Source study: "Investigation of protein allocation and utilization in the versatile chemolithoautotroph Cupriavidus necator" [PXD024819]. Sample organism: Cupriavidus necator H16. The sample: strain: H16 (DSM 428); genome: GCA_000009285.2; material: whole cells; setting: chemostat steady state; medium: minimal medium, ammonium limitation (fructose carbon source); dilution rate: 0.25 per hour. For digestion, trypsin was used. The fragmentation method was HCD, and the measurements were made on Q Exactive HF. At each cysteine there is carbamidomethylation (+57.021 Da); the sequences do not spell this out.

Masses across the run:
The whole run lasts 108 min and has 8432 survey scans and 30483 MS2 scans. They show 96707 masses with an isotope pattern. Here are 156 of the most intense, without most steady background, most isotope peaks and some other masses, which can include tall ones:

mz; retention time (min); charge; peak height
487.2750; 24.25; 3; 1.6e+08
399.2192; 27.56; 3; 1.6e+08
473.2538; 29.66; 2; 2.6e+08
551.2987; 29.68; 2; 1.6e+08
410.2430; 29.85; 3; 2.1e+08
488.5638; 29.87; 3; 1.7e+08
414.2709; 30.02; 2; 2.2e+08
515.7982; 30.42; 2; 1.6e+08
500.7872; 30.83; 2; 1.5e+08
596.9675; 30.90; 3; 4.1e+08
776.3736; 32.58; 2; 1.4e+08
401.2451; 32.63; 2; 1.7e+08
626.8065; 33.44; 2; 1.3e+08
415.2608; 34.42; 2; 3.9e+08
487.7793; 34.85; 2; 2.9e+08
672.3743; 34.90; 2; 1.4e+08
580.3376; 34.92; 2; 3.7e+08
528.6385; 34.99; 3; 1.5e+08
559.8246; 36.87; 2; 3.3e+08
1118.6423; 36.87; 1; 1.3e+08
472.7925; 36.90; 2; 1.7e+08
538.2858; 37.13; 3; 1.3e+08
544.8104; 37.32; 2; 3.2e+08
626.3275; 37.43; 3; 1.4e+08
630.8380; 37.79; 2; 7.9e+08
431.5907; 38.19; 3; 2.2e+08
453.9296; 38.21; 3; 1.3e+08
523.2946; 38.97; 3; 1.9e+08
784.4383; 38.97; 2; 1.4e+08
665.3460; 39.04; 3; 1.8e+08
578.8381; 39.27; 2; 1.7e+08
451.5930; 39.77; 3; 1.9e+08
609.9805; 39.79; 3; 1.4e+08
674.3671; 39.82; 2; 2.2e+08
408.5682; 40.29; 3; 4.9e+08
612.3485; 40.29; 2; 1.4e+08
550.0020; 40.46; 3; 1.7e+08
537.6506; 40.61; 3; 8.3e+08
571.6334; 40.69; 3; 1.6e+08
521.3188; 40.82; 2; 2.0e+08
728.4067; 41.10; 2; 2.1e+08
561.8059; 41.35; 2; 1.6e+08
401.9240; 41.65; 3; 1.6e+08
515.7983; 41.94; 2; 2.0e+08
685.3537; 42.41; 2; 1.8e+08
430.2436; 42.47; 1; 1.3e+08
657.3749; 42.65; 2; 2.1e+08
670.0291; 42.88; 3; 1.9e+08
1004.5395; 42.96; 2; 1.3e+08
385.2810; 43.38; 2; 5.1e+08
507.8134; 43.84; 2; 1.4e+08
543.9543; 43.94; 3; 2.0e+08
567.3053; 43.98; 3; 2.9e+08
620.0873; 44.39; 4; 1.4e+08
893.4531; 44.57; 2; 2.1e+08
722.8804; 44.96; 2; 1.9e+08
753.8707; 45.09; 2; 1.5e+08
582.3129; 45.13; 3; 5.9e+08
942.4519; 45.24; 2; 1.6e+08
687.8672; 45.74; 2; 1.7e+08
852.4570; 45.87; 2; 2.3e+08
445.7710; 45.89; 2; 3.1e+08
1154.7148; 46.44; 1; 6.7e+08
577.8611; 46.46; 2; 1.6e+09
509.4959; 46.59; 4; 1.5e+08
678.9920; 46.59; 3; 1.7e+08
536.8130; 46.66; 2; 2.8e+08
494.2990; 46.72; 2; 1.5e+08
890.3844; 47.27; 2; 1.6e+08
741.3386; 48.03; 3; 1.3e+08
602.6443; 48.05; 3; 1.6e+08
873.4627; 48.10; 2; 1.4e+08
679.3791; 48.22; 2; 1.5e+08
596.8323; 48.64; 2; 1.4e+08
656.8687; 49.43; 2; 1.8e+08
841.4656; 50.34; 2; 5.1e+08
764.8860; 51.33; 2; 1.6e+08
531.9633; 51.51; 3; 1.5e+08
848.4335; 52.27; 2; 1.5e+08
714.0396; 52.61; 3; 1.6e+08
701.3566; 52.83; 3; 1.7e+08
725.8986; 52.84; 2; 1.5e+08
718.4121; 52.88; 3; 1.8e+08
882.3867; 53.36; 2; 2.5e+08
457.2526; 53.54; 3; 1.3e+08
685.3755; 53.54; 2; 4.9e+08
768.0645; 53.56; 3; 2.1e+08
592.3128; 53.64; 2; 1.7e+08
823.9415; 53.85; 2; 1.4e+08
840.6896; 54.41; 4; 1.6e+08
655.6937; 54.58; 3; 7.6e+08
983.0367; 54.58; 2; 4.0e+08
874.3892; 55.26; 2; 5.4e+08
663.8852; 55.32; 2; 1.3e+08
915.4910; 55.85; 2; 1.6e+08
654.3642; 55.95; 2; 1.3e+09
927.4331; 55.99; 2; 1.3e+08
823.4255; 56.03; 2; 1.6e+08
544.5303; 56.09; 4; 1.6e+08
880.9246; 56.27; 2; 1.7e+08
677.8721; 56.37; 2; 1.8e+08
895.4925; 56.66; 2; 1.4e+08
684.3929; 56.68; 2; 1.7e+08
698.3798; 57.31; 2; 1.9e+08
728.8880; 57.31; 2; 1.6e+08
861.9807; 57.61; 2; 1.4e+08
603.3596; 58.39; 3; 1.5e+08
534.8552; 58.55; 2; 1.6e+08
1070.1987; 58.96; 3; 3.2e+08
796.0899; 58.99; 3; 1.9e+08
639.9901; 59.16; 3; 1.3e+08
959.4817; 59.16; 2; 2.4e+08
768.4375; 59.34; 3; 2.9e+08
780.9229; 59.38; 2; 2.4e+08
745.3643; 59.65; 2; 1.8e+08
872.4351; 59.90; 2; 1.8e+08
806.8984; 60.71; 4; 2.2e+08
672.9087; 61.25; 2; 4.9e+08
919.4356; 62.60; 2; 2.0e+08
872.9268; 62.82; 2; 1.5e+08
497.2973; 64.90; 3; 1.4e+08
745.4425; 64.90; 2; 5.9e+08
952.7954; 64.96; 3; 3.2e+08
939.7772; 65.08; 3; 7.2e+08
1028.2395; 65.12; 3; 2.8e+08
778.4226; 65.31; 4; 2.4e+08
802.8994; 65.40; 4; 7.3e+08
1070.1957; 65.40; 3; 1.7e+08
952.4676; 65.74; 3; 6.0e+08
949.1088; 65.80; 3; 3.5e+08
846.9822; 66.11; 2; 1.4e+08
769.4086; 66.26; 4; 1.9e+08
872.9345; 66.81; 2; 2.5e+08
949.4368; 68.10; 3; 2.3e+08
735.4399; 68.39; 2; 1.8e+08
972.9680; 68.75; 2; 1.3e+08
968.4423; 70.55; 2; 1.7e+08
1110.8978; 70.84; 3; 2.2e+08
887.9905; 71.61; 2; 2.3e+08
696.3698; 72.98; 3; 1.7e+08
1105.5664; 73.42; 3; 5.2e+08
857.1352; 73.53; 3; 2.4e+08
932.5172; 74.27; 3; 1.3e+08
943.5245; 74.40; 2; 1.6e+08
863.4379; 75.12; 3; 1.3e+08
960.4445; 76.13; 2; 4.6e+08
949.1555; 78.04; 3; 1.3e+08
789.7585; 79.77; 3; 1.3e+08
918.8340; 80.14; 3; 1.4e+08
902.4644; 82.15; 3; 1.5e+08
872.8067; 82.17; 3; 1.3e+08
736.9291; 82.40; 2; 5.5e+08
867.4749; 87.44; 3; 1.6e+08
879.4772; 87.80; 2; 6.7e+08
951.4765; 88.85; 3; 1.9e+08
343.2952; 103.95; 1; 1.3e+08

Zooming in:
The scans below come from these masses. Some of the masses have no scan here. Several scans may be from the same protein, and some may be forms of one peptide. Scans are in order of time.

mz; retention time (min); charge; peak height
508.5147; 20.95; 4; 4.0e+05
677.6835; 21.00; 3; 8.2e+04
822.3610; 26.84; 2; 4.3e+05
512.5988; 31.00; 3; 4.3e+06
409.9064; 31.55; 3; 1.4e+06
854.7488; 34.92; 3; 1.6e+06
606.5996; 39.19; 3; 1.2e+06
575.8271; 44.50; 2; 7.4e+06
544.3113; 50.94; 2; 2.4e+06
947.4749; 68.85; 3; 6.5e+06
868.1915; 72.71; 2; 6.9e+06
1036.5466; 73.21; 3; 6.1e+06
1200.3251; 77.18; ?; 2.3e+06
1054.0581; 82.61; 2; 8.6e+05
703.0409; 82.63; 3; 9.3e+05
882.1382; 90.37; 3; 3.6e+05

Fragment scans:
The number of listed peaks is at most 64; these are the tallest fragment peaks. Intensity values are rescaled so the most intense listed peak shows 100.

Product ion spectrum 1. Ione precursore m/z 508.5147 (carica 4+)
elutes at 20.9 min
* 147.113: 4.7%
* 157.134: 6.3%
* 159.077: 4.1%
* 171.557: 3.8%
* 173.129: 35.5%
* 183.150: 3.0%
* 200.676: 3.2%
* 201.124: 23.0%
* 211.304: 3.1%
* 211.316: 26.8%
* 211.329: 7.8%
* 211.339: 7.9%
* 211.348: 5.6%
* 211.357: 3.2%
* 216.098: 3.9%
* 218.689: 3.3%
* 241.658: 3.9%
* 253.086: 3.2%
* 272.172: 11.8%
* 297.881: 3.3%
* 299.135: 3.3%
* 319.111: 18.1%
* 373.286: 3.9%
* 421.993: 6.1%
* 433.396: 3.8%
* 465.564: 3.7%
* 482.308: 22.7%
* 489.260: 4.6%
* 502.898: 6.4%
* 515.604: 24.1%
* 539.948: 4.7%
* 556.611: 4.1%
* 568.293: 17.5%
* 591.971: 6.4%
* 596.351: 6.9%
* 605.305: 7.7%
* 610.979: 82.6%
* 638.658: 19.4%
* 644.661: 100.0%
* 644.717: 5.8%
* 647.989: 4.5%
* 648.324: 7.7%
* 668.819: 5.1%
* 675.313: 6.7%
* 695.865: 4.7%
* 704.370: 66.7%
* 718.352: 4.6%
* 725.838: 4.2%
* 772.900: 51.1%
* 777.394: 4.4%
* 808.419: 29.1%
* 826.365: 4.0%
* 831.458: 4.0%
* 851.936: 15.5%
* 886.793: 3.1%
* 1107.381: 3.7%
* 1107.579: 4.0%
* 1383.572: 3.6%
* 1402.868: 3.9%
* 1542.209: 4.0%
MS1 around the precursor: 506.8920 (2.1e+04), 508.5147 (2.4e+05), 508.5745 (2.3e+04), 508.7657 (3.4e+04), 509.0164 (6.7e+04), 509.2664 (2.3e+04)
Best candidate: VTGASAHGSRPEEGVNPLPR
Conf.: 99%
Protein: Dipeptidase (E6A55_24745, A0AAE5ZIC0)
Labelled peaks: 644.661: y19 3+, 610.979: y18 3+, 704.370: y13 2+, 772.900: y14 2+, 173.129: a2, 808.419: y15 2+, 515.604: y14 3+, 201.124: b2, 482.308: y4, 568.293: y16 3+, 851.936: y16 2+, 272.172: y2, 596.351: y5, 591.971: y17 3+, 668.819: b14 2+, 718.352: b15 2+, 159.077: internal TG, 1107.579: y10, 216.098: internal GAS, 241.658: y4 2+

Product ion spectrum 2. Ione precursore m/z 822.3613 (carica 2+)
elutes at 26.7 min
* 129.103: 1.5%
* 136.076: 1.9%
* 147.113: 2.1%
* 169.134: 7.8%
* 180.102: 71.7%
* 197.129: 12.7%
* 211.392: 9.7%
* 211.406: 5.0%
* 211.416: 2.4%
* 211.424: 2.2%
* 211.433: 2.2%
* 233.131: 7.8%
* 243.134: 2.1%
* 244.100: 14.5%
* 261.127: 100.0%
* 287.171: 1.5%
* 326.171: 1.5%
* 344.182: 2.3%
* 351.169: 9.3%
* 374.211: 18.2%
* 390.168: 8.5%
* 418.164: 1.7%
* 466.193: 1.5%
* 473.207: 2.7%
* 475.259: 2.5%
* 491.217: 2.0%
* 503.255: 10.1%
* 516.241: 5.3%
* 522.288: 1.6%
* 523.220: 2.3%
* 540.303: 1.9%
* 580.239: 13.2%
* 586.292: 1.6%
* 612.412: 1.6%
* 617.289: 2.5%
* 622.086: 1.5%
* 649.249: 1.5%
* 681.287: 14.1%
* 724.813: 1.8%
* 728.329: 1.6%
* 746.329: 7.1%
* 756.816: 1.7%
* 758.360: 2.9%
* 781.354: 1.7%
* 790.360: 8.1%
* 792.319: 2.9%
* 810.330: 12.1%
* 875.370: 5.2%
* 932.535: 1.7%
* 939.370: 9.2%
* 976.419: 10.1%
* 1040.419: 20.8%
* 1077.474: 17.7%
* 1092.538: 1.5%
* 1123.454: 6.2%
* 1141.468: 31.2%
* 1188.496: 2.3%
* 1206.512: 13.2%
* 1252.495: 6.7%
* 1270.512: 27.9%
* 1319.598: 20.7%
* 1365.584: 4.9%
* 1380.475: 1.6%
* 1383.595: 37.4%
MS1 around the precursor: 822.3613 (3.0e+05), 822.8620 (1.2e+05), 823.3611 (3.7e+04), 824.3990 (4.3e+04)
Best candidate: LM[Oxidation]IETTEETGGDGM[Oxidation]K
Conf.: 99%
Protein: Dipeptidase (E6A55_24745, A0AAE5ZIC0)
Labelled peaks: 261.127: b2, 1383.595: y13, 1141.468: y11, 1270.512: y12, 1040.419: y10, 1319.598: y13-CH4SO, 374.211: b3, 1077.474: y11-CH4SO, 681.287: y7, 580.239: y6, 1206.512: y12-CH4SO, 197.129: b2-CH4SO, 810.330: y8, 503.255: b4, 976.419: y10-CH4SO, 351.169: y3, 939.370: y9, 390.168: internal M[Oxidation]IE, 790.360: prec-CH4SO 2+, 233.131: a2, 746.329: y8-CH4SO, 1252.495: y12-H2O, 1123.454: y11-H2O, 516.241: y6-CH4SO, 875.370: y9-CH4SO, 1365.584: y13-H2O, 792.319: y8-H2O, 617.289: y7-CH4SO, 475.259: a4, 344.182: internal IET, 523.220: y5, 243.134: internal IE, 147.113: y1, 491.217: internal M[Oxidation]IET, 540.303: b5-CH4SO, 756.816: y14-H2O 2+, 586.292: b5-H2O, 129.103: y1-H2O, 326.171: internal IET-H2O, 287.171: y3-CH4SO, 466.193: y4

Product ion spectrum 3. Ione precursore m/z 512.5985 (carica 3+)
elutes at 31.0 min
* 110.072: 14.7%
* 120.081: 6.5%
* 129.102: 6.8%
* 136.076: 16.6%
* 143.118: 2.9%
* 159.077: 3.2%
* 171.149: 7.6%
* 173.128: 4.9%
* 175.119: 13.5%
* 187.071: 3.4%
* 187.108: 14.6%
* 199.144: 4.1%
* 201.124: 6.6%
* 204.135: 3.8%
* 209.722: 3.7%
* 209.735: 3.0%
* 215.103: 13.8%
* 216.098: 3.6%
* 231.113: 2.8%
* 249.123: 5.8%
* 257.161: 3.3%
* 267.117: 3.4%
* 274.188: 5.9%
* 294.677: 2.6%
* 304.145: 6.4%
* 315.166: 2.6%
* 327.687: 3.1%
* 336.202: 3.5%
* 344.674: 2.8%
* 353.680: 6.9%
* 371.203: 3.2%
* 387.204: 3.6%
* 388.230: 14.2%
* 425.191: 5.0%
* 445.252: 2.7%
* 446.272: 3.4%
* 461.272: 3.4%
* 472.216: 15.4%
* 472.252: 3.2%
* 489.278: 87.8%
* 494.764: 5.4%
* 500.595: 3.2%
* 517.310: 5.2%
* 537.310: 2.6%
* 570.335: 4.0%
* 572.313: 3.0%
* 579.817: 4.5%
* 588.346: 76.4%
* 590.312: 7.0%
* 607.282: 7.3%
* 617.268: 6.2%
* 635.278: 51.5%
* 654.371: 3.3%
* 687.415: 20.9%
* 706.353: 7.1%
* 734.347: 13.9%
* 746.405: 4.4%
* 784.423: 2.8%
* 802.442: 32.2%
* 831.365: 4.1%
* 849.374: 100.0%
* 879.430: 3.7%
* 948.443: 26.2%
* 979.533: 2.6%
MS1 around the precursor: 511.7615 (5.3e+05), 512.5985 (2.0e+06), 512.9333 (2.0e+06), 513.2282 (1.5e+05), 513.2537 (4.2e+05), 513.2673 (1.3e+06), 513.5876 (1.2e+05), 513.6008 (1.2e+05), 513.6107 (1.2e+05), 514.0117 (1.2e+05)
Best candidate: ERGEYVDVVTNVR
Conf.: 99%
Protein: Dipeptidase (E6A55_24745, A0AAE5ZIC0)
Labelled peaks: 849.374: b7, 489.278: y4, 588.346: y5, 635.278: b5, 802.442: y7, 948.443: b8, 687.415: y6, 136.076: immonium Y, 472.216: b4, 187.108: internal VD-CO, 388.230: y3, 734.347: b6, 215.103: internal VD, 175.119: y1, 171.149: internal VV-CO, 607.282: a5, 706.353: a6, 201.124: internal VT, 617.268: b5-H2O, 274.188: y2, 425.191: b7 2+, 173.128: internal VT-CO, 831.365: b7-H2O, 199.144: internal VV, 570.335: y5-H2O, 216.098: internal TN, 187.071: internal GE, 257.161: y2-NH3, 159.077: internal GE-CO, 371.203: y3-NH3, 472.252: y4-NH3, 294.677: y5 2+, 315.166: internal VTN

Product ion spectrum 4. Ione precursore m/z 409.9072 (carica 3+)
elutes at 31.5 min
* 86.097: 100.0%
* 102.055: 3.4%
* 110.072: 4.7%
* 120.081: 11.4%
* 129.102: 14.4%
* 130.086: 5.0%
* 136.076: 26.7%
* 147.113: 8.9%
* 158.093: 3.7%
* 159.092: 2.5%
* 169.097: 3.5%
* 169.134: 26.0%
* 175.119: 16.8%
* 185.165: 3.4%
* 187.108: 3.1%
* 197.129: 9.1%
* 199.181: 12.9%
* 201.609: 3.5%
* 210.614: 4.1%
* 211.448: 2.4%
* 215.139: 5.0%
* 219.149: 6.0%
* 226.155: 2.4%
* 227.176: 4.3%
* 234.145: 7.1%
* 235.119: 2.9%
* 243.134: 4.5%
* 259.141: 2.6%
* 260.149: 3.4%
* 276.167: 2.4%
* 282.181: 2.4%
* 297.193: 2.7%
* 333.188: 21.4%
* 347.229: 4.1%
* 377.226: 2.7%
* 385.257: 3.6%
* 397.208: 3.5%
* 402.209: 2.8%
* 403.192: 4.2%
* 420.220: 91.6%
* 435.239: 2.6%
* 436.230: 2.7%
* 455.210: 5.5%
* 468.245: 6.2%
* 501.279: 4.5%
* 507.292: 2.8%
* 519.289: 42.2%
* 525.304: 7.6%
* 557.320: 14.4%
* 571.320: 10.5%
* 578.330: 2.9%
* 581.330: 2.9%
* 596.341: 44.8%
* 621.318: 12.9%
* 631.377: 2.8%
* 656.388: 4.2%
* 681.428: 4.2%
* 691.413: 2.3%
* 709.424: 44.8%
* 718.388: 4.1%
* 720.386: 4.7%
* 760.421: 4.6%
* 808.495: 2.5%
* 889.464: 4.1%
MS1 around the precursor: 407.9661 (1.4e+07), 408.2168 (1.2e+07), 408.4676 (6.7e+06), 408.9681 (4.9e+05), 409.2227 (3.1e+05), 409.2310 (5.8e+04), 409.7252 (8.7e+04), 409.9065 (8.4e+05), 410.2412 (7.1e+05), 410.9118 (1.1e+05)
Best candidate: KPALDALVSGTR
Conf.: 99%
Protein: Dipeptidase (E6A55_24745, A0AAE5ZIC0)
Labelled peaks: 86.097: immonium L/I, 420.220: y4, 596.341: b6, 709.424: b7, 519.289: y5, 333.188: y3, 175.119: y1, 197.129: b4-NH3 2+, 525.304: b5, 468.245: internal PALDA, 501.279: y5-H2O, 681.428: a7, 403.192: y4-NH3, 210.614: y4 2+, 158.093: y1-NH3, 397.208: internal PALD, 169.097: internal PA, 201.609: y4-H2O 2+, 260.149: y5 2+, 187.108: internal VS, 578.330: b6-H2O, 581.330: internal PALDAL, 402.209: y4-H2O, 507.292: b5-H2O, 297.193: b3, 259.141: y2-NH3, 808.495: b8, 276.167: y2, 226.155: b2, 282.181: internal PAL, 691.413: b7-H2O

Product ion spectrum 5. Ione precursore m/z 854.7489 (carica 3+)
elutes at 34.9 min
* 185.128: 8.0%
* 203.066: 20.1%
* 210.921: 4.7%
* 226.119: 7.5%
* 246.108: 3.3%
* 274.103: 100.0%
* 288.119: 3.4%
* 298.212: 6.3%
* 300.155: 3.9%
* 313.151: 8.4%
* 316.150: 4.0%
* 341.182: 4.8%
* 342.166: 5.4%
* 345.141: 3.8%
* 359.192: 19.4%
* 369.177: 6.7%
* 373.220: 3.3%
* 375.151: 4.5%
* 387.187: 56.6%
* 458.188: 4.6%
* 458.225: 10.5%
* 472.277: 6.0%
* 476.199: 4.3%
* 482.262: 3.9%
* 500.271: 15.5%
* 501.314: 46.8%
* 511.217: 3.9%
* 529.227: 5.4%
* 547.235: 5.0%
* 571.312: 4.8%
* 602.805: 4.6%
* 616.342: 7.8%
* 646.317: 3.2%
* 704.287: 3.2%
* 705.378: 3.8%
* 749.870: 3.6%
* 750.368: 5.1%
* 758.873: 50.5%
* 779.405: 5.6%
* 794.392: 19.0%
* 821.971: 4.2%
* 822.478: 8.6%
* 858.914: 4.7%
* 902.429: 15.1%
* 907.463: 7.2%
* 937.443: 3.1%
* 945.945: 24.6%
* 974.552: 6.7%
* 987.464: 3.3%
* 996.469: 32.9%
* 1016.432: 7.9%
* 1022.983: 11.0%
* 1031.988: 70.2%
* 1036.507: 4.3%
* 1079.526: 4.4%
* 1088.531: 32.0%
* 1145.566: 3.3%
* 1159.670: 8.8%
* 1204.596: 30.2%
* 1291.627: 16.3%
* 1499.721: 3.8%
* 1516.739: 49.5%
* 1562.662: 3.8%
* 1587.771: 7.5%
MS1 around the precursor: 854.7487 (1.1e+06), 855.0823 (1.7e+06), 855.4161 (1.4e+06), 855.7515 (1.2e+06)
Best candidate: SDALIATSSEAPQSPAEQYDPTRK
Conf.: 99%
Protein: Lipoyl synthase (lipA, Q0KFE6)
Labelled peaks: 274.103: b3, 1031.988: y19 2+, 387.187: b4, 758.873: y13 2+, 1516.739: y13, 501.314: y4, 996.469: y18 2+, 1088.531: y20 2+, 1204.596: y10, 945.945: y17 2+, 203.066: b2, 359.192: a4, 794.392: y14 2+, 1291.627: y11, 500.271: b5, 902.429: y16 2+, 1022.983: y19-H2O 2+, 313.151: internal PQS, 185.128: internal AL, 616.342: y5, 226.119: internal PQ, 1587.771: y14, 907.463: y7, 369.177: b4-H2O, 298.212: internal ALI, 472.277: a5, 779.405: y6, 750.368: y13-H2O 2+ 13C, 571.312: b6, 858.914: y15 2+, 602.805: y10 2+, 375.151: internal SSEA, 1079.526: y20-H2O 2+, 1036.507: y8, 300.155: internal DAL, 482.262: b5-H2O, 1499.721: y13-NH3, 749.870: y13-H2O 2+, 288.119: internal SEA, 987.464: y18-H2O 2+, 246.108: a3, 704.287: internal PAEQYD, 646.317: y11 2+

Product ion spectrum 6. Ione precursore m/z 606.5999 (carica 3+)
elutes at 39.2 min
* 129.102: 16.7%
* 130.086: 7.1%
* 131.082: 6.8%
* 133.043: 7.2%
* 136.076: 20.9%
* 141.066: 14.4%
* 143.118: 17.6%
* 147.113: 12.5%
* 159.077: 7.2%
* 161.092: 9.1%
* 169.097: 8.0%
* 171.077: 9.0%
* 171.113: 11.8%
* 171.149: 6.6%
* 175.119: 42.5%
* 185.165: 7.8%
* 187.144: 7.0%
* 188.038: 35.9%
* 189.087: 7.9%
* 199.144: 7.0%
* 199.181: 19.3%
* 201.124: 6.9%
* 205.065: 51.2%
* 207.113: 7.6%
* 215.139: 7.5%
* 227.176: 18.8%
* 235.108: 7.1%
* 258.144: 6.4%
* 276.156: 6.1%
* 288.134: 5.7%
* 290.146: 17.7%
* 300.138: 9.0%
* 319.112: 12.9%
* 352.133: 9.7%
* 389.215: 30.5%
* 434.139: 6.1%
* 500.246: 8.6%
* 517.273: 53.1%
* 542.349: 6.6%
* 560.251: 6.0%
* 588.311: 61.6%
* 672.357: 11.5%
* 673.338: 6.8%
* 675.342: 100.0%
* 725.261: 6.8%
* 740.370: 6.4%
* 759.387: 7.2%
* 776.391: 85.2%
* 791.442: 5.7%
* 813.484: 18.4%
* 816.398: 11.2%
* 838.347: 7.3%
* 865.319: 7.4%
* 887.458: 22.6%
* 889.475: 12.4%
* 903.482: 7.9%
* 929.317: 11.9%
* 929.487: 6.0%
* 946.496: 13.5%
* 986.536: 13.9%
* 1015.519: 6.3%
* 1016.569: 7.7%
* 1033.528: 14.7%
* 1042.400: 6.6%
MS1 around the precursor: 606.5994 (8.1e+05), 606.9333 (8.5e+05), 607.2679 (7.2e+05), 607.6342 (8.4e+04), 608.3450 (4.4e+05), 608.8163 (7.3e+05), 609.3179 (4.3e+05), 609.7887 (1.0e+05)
Best candidate: unknown

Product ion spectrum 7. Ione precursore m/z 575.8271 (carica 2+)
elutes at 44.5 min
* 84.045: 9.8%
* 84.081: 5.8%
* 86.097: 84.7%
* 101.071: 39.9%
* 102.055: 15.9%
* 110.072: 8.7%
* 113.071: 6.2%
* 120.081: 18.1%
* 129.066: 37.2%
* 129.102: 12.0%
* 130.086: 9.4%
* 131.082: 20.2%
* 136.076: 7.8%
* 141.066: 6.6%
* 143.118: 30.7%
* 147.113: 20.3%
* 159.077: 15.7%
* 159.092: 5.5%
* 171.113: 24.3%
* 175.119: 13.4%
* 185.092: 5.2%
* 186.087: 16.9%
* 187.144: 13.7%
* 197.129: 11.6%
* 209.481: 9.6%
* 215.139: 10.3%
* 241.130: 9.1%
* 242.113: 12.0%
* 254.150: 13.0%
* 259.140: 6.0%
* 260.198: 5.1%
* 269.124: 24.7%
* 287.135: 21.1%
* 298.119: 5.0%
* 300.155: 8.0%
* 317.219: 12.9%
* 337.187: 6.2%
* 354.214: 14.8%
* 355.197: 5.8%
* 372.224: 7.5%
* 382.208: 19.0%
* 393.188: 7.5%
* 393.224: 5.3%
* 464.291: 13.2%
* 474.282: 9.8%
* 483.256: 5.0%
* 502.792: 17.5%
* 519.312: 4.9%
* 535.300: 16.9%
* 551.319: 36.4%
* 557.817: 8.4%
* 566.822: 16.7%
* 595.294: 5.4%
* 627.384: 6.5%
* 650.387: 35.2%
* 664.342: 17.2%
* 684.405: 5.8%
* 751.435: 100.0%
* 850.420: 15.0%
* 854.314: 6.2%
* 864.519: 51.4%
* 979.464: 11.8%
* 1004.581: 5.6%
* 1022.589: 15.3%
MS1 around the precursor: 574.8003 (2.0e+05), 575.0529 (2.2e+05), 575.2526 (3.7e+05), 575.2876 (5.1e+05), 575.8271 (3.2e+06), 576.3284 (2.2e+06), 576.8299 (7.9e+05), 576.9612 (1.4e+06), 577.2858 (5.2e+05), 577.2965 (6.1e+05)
Best candidate: GAGTLTVSFGIK
Conf.: 99%
Protein: Dipeptidase (E6A55_24745, A0AAE5ZIC0)
Labelled peaks: 751.435: y7, 86.097: immonium L/I, 864.519: y8, 101.071: a2, 129.066: b2, 551.319: y5, 650.387: y6, 143.118: internal GI-CO, 269.124: b4-H2O, 171.113: internal GI, 287.135: b4, 147.113: y1, 131.082: internal GT-CO, 382.208: b5-H2O, 120.081: immonium F, 502.792: y10-H2O 2+, 186.087: b3, 566.822: prec-H2O 2+, 159.077: internal GT, 1022.589: y10, 187.144: internal TL-CO, 464.291: y4, 317.219: y3, 129.102: y1-H2O, 197.129: internal TL-H2O, 215.139: internal TL, 474.282: y9-H2O 2+, 130.086: y1-NH3, 141.066: internal GT-H2O, 259.140: a4, 84.081: immonium K-NH3, 1004.581: y10-H2O, 260.198: y2, 483.256: b6-H2O

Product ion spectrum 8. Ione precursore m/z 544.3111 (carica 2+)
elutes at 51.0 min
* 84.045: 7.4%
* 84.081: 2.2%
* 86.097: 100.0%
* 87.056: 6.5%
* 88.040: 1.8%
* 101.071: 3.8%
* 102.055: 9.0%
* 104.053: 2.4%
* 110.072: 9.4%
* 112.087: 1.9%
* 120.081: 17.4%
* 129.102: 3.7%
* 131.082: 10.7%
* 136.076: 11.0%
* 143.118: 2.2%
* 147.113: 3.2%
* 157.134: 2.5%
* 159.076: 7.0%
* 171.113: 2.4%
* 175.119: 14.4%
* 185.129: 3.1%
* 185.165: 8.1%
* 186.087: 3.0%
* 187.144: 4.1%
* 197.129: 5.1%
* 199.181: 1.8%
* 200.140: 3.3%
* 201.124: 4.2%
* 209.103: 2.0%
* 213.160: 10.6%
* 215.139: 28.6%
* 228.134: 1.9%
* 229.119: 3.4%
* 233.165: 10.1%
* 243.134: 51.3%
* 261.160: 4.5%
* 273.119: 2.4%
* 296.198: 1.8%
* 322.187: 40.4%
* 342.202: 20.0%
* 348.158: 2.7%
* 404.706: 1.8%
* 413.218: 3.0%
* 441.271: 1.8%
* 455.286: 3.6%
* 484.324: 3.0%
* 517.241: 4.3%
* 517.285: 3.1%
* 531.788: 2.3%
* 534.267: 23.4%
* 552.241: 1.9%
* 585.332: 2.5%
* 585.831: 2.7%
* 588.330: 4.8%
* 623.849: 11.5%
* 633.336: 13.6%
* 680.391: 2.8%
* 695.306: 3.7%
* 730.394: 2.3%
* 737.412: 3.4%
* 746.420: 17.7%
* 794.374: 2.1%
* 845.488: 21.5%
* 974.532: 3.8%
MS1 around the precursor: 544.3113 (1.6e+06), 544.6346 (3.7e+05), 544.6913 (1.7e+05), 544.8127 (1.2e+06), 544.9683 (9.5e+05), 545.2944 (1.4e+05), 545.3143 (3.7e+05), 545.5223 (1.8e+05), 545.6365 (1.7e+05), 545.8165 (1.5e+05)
Best candidate: IEVLVPDFR
Conf.: 99%
Protein: Lipoyl synthase (lipA, Q0KFE6)
Labelled peaks: 86.097: immonium L/I, 243.134: b2, 322.187: y2, 215.139: a2, 534.267: y4, 845.488: y7, 342.202: b3, 746.420: y6, 120.081: immonium F, 175.119: y1, 633.336: y5, 213.160: internal VL, 102.055: immonium E, 185.165: internal VL-CO, 84.045: immonium E-H2O, 197.129: internal VP, 517.241: y4-NH3, 201.124: internal EV-CO, 974.532: y8, 455.286: b4, 229.119: internal EV, 112.087: immonium R-NH3, 88.040: immonium D, 441.271: internal EVLV

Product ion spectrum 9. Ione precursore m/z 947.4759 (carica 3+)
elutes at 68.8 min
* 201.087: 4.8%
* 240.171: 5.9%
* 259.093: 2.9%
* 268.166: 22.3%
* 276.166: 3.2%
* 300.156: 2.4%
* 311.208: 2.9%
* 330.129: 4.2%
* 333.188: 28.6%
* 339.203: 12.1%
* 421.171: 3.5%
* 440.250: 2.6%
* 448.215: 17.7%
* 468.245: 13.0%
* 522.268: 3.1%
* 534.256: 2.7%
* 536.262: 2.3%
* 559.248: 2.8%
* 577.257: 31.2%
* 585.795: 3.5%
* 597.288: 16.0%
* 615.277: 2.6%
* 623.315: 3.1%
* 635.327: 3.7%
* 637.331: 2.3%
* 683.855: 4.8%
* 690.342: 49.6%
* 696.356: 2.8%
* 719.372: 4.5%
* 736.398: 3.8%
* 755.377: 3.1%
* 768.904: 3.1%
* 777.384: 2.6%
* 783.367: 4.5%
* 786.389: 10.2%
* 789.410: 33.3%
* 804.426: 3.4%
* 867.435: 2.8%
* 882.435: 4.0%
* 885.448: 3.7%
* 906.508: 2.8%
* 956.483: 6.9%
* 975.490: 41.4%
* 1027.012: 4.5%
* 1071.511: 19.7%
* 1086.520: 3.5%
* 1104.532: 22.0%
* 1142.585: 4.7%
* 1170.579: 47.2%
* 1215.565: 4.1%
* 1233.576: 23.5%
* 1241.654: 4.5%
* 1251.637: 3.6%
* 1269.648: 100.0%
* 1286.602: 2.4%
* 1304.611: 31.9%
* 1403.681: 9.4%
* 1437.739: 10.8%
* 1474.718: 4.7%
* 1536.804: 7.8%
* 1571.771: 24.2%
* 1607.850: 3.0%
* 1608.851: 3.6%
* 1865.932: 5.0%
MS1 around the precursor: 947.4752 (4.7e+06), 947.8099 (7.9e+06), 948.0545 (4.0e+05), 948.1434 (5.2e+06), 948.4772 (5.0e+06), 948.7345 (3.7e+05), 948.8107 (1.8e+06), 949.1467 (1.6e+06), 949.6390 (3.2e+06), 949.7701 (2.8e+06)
Best candidate: DTFGILTHADVVPAVAEEWVLEDGTR
Conf.: 99%
Protein: Dipeptidase (E6A55_24745, A0AAE5ZIC0)
Labelled peaks: 1269.648: b12, 690.342: y6, 1170.579: b11, 975.490: y8, 789.410: y7, 1304.611: y11, 577.257: y5, 333.188: y3, 1571.771: y14, 1233.576: y10, 268.166: internal VPA, 1104.532: y9, 1071.511: b10, 448.215: y4, 597.288: internal PAVAEE, 468.245: internal PAVAE, 339.203: internal PAVA, 1437.739: b14, 786.389: y14 2+, 1403.681: y12, 1536.804: b15, 956.483: b9, 1865.932: b18, 201.087: internal AE, 683.855: b13 2+, 1474.718: y13, 1142.585: a11, 719.372: b14 2+, 1241.654: a12, 330.129: internal AEE, 1215.565: y10-H2O, 635.327: b12 2+, 885.448: b8, 1608.851: b16 13C, 1251.637: b12-H2O, 421.171: b4, 585.795: b11 2+, 1086.520: y9-H2O, 804.426: b16 2+, 276.166: y2, 768.904: b15 2+, 1607.850: b16, 259.093: internal EE, 559.248: y5-H2O, 867.435: b8-H2O, 534.256: b5, 777.384: y14-H2O 2+, 1286.602: y11-H2O, 300.156: internal VAE, 536.262: b10 2+

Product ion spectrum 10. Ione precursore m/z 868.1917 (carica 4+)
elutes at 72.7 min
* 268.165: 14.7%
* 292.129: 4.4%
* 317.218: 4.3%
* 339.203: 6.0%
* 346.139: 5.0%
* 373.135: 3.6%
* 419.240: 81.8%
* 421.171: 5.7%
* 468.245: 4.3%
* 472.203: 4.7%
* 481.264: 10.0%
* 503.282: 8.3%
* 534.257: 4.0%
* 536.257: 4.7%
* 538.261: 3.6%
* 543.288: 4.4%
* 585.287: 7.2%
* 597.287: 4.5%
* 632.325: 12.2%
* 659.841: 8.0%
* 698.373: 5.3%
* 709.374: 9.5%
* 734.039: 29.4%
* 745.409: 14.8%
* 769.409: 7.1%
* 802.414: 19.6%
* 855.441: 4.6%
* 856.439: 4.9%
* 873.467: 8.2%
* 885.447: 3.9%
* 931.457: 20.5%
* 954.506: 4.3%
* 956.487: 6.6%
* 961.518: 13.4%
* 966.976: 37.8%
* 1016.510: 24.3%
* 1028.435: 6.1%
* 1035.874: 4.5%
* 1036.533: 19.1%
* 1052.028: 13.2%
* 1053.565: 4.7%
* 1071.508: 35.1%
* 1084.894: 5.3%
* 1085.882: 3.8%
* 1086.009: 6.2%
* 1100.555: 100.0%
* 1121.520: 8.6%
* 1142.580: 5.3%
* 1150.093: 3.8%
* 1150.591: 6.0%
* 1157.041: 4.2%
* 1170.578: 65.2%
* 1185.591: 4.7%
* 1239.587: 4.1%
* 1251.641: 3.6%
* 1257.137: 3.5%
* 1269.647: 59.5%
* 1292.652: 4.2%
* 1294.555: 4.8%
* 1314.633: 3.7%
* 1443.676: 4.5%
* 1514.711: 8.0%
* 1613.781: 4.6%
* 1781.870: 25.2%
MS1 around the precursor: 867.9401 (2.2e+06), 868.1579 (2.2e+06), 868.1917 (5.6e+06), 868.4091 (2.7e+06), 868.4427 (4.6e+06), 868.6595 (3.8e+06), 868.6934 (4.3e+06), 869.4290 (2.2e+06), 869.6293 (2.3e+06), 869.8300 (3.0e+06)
Best candidate: DTFGILTHADVVPAVAEEWVLEDGTRLDPFR at M+1
Conf.: 99%
Protein: Dipeptidase (E6A55_24745, A0AAE5ZIC0)
Labelled peaks: 1100.555: y19 2+, 419.240: y3, 1170.578: b11, 1269.647: b12, 966.976: y16 2+, 1071.508: b10, 734.039: y19 3+, 1016.510: y17 2+, 931.457: y15 2+, 802.414: y13 2+, 268.165: internal VPA, 961.518: y8, 1052.028: y18 2+, 481.264: y8 2+, 709.374: y12 2+, 659.841: y11 2+, 956.487: b9, 1150.591: y20 2+ 13C, 339.203: internal PAVA, 421.171: b4, 1142.580: a11, 1084.894: y29 3+, 346.139: b3-H2O, 536.257: b10 2+, 1035.874: y28 3+, 597.287: internal PAVAEE, 468.245: internal PAVAE, 1292.652: y23 2+, 534.257: b5, 885.447: b8, 1150.093: y20 2+, 1251.641: b12-H2O, 1257.137: y22 2+

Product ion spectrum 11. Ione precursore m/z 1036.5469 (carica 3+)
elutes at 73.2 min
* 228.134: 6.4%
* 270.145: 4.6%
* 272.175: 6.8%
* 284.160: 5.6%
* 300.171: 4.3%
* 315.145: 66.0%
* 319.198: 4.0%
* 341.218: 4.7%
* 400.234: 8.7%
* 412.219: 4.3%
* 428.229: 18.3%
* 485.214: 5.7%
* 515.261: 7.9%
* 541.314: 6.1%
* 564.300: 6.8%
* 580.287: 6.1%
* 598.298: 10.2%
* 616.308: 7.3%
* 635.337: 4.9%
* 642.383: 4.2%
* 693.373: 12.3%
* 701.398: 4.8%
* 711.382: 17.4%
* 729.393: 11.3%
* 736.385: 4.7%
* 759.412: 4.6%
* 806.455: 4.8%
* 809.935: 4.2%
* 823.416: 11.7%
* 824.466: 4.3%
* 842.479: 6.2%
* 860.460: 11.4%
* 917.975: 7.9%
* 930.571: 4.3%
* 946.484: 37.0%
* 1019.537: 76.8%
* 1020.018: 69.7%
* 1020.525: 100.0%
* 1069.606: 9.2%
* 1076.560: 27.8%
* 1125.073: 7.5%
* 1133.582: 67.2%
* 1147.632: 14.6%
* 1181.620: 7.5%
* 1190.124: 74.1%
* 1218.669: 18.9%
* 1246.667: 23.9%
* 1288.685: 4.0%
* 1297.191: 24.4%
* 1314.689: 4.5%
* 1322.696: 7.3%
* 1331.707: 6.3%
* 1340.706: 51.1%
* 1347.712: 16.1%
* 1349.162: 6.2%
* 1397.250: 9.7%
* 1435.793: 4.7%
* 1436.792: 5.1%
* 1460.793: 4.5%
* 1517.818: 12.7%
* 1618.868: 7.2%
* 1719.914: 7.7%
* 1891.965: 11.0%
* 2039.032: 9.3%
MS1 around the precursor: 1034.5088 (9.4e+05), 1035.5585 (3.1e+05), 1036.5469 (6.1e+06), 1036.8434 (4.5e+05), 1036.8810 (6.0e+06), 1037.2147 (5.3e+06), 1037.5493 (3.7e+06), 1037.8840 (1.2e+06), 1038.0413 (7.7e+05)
Best candidate: GAWLSTLLNIFGDTTGLEAKPVSTAGSTTAK
Conf.: 99%
Protein: Dipeptidase (E6A55_24745, A0AAE5ZIC0)
Labelled peaks: 1020.525: y21 2+ 13C, 1019.537: y11, 1190.124: y24 2+, 1020.018: y21 2+, 1133.582: y23 2+, 315.145: b3, 1340.706: y27 2+, 946.484: y20 2+, 1076.560: y22 2+, 1297.191: y26 2+, 1246.667: y25 2+, 1218.669: y13, 428.229: b4, 711.382: b7-H2O, 1347.712: y14, 1147.632: y12, 1517.818: y16, 823.416: y9, 860.460: y18 2+, 729.393: b7, 1891.965: y20, 598.298: b6-H2O, 1397.250: y28 2+, 2039.032: y21, 1069.606: b10, 400.234: a4, 917.975: y19 2+, 515.261: b5, 1719.914: y18, 1125.073: y23-NH3 2+, 1181.620: y24-NH3 2+, 616.308: b6, 1618.868: y17, 564.300: y6, 272.175: internal WL-CO, 228.134: internal LN, 1331.707: y27-H2O 2+, 842.479: b8, 284.160: internal PVS, 635.337: y7, 701.398: a7, 341.218: internal LLN, 736.385: y8, 759.412: y16 2+, 1460.793: y15, 824.466: b8-H2O, 300.171: internal WL, 809.935: y17 2+, 319.198: y3, 1288.685: y26-NH3 2+

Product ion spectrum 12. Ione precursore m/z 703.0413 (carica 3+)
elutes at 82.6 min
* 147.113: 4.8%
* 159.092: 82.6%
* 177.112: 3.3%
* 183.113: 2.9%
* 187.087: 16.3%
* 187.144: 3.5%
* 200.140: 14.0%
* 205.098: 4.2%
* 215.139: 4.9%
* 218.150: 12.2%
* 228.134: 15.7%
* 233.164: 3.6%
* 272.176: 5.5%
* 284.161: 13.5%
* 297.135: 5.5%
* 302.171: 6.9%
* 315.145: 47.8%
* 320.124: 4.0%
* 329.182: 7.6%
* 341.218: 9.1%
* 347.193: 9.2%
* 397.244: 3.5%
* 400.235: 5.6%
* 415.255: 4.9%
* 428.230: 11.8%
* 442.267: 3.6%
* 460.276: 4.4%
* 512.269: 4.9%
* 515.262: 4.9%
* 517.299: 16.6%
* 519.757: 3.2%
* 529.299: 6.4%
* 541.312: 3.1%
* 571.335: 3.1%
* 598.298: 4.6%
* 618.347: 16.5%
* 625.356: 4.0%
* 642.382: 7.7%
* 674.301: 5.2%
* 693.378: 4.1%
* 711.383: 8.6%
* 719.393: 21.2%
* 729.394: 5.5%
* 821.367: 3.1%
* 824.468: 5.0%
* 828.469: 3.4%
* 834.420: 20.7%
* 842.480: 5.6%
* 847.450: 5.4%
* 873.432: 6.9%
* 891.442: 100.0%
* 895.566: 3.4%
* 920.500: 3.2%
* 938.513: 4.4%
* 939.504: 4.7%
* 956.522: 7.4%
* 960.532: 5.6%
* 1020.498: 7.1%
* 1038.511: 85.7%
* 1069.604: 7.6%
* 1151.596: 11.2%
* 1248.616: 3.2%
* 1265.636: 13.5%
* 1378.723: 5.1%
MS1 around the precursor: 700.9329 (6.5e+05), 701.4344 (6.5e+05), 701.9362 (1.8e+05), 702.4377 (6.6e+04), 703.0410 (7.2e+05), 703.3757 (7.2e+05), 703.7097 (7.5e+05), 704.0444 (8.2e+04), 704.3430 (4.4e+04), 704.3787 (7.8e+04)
Against scan 11, this peptide measures about 1000.52 Da lighter. Recurring here: scan 11's b3, b4, b5, b7, b8 and b10. Shifted by that mass: that scan's y12 to 147.113 (y1 here), y13 to 218.150 (y2 here), y14 to 347.193 (y3 here), y15 to 460.276 (y4 here), y16 to 517.299 (y5 here).
Best candidate: GAWLSTLLNIFGDTTGLEAK
Conf.: 99%
Protein: Dipeptidase (E6A55_24745, A0AAE5ZIC0)
Labelled peaks: 891.442: y9, 1038.511: y10, 159.092: immonium W, 315.145: b3, 719.393: y7, 834.420: y8, 517.299: y5, 618.347: y6, 228.134: internal LN, 200.140: y2-H2O, 1265.636: y12, 284.161: internal LST-H2O, 218.150: y2, 428.230: b4, 1151.596: y11, 347.193: y3, 341.218: internal LLN, 711.383: b7-H2O, 329.182: y3-H2O, 1069.604: b10, 956.522: b9, 1020.498: y10-H2O, 302.171: internal LST, 873.432: y9-H2O, 842.480: b8, 400.235: a4, 297.135: b3-H2O, 729.394: b7, 1378.723: y13, 824.468: b8-H2O, 515.262: b5, 415.255: internal LSTL, 215.139: internal TL, 147.113: y1, 598.298: b6-H2O, 938.513: b9-H2O, 460.276: y4, 205.098: internal FG, 320.124: internal FGD, 442.267: y4-H2O, 187.144: internal TL-CO, 519.757: y10 2+, 1248.616: y12-NH3

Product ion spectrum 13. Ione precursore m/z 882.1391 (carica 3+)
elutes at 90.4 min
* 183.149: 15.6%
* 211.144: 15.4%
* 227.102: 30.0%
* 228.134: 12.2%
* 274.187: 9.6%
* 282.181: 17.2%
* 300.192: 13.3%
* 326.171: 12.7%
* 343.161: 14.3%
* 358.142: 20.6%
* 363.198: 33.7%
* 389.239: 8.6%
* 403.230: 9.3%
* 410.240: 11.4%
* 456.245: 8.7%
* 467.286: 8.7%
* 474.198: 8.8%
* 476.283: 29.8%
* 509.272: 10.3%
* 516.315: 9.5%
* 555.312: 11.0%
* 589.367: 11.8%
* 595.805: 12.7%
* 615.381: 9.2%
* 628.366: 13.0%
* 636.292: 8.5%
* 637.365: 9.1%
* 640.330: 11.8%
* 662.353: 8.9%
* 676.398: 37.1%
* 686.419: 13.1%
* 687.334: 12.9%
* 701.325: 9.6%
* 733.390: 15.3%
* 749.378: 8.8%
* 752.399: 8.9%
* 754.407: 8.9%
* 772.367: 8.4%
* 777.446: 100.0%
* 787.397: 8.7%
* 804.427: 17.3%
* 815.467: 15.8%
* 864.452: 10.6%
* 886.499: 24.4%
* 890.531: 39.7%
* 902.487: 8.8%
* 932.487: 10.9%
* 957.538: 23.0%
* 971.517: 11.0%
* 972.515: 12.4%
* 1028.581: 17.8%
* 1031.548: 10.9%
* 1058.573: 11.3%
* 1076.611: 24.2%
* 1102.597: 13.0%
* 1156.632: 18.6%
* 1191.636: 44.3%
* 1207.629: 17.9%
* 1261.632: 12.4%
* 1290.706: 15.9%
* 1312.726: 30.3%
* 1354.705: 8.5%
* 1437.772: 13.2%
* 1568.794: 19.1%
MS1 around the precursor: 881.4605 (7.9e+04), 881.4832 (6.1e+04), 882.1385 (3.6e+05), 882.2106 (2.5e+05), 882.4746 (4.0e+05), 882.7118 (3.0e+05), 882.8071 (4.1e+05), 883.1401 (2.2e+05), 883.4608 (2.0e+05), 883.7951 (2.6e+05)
Best candidate: GSTPALQVQPEVFVDWLTSLLSTR
Conf.: 98%
Protein: Serine protease (PHG164, Q7WXH0)
Labelled peaks: 777.446: y7, 1191.636: y10, 890.531: y8, 676.398: y6, 363.198: y3, 227.102: internal PE, 476.283: y4, 1076.611: y9, 1568.794: b15, 1207.629: b12, 282.181: internal PAL, 1290.706: y11, 343.161: b4, 1437.772: y12, 687.334: internal PEVFVD, 326.171: internal PEV, 228.134: internal QV, 589.367: y5, 410.240: internal PALQ, 864.452: b9-H2O, 509.272: b6-H2O, 637.365: internal PALQVQ, 754.407: b8, 1354.705: b13

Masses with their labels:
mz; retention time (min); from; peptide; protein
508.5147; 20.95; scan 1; VTGASAHGSRPEEGVNPLPR; Dipeptidase (A0AAE5ZIC0)
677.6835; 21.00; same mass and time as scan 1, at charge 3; VTGASAHGSRPEEGVNPLPR; Dipeptidase (A0AAE5ZIC0)
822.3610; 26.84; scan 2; LM[Oxidation]IETTEETGGDGM[Oxidation]K; Dipeptidase (A0AAE5ZIC0)
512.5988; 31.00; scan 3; ERGEYVDVVTNVR; Dipeptidase (A0AAE5ZIC0)
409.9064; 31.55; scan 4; KPALDALVSGTR; Dipeptidase (A0AAE5ZIC0)
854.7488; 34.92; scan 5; SDALIATSSEAPQSPAEQYDPTRK; lipA
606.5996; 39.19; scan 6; no label; -
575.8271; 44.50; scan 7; GAGTLTVSFGIK; Dipeptidase (A0AAE5ZIC0)
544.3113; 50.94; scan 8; IEVLVPDFR; lipA
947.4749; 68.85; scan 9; DTFGILTHADVVPAVAEEWVLEDGTR; Dipeptidase (A0AAE5ZIC0)
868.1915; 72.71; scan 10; DTFGILTHADVVPAVAEEWVLEDGTRLDPFR at M+1; Dipeptidase (A0AAE5ZIC0)
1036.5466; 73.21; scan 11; GAWLSTLLNIFGDTTGLEAKPVSTAGSTTAK; Dipeptidase (A0AAE5ZIC0)
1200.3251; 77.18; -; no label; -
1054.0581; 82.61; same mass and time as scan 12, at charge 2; GAWLSTLLNIFGDTTGLEAK; Dipeptidase (A0AAE5ZIC0)
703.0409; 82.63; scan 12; GAWLSTLLNIFGDTTGLEAK; Dipeptidase (A0AAE5ZIC0)
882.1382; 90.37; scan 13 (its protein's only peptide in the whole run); GSTPALQVQPEVFVDWLTSLLSTR; PHG164 (rests on one peptide)

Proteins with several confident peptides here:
- Scans 1, 2, 3, 4, 7, 9, 10, 11 and 12: 9 peptides of Dipeptidase (E6A55_24745, A0AAE5ZIC0). These scans cover residues 34-45, 165-195, 238-252, 279-290, 372-391, 449-461 and 505-535 of its 587 residues.
- Scans 5 and 8: 2 peptides of Lipoyl synthase (lipA, Q0KFE6). These scans cover residues 2-25 and 175-183 of its 331 residues.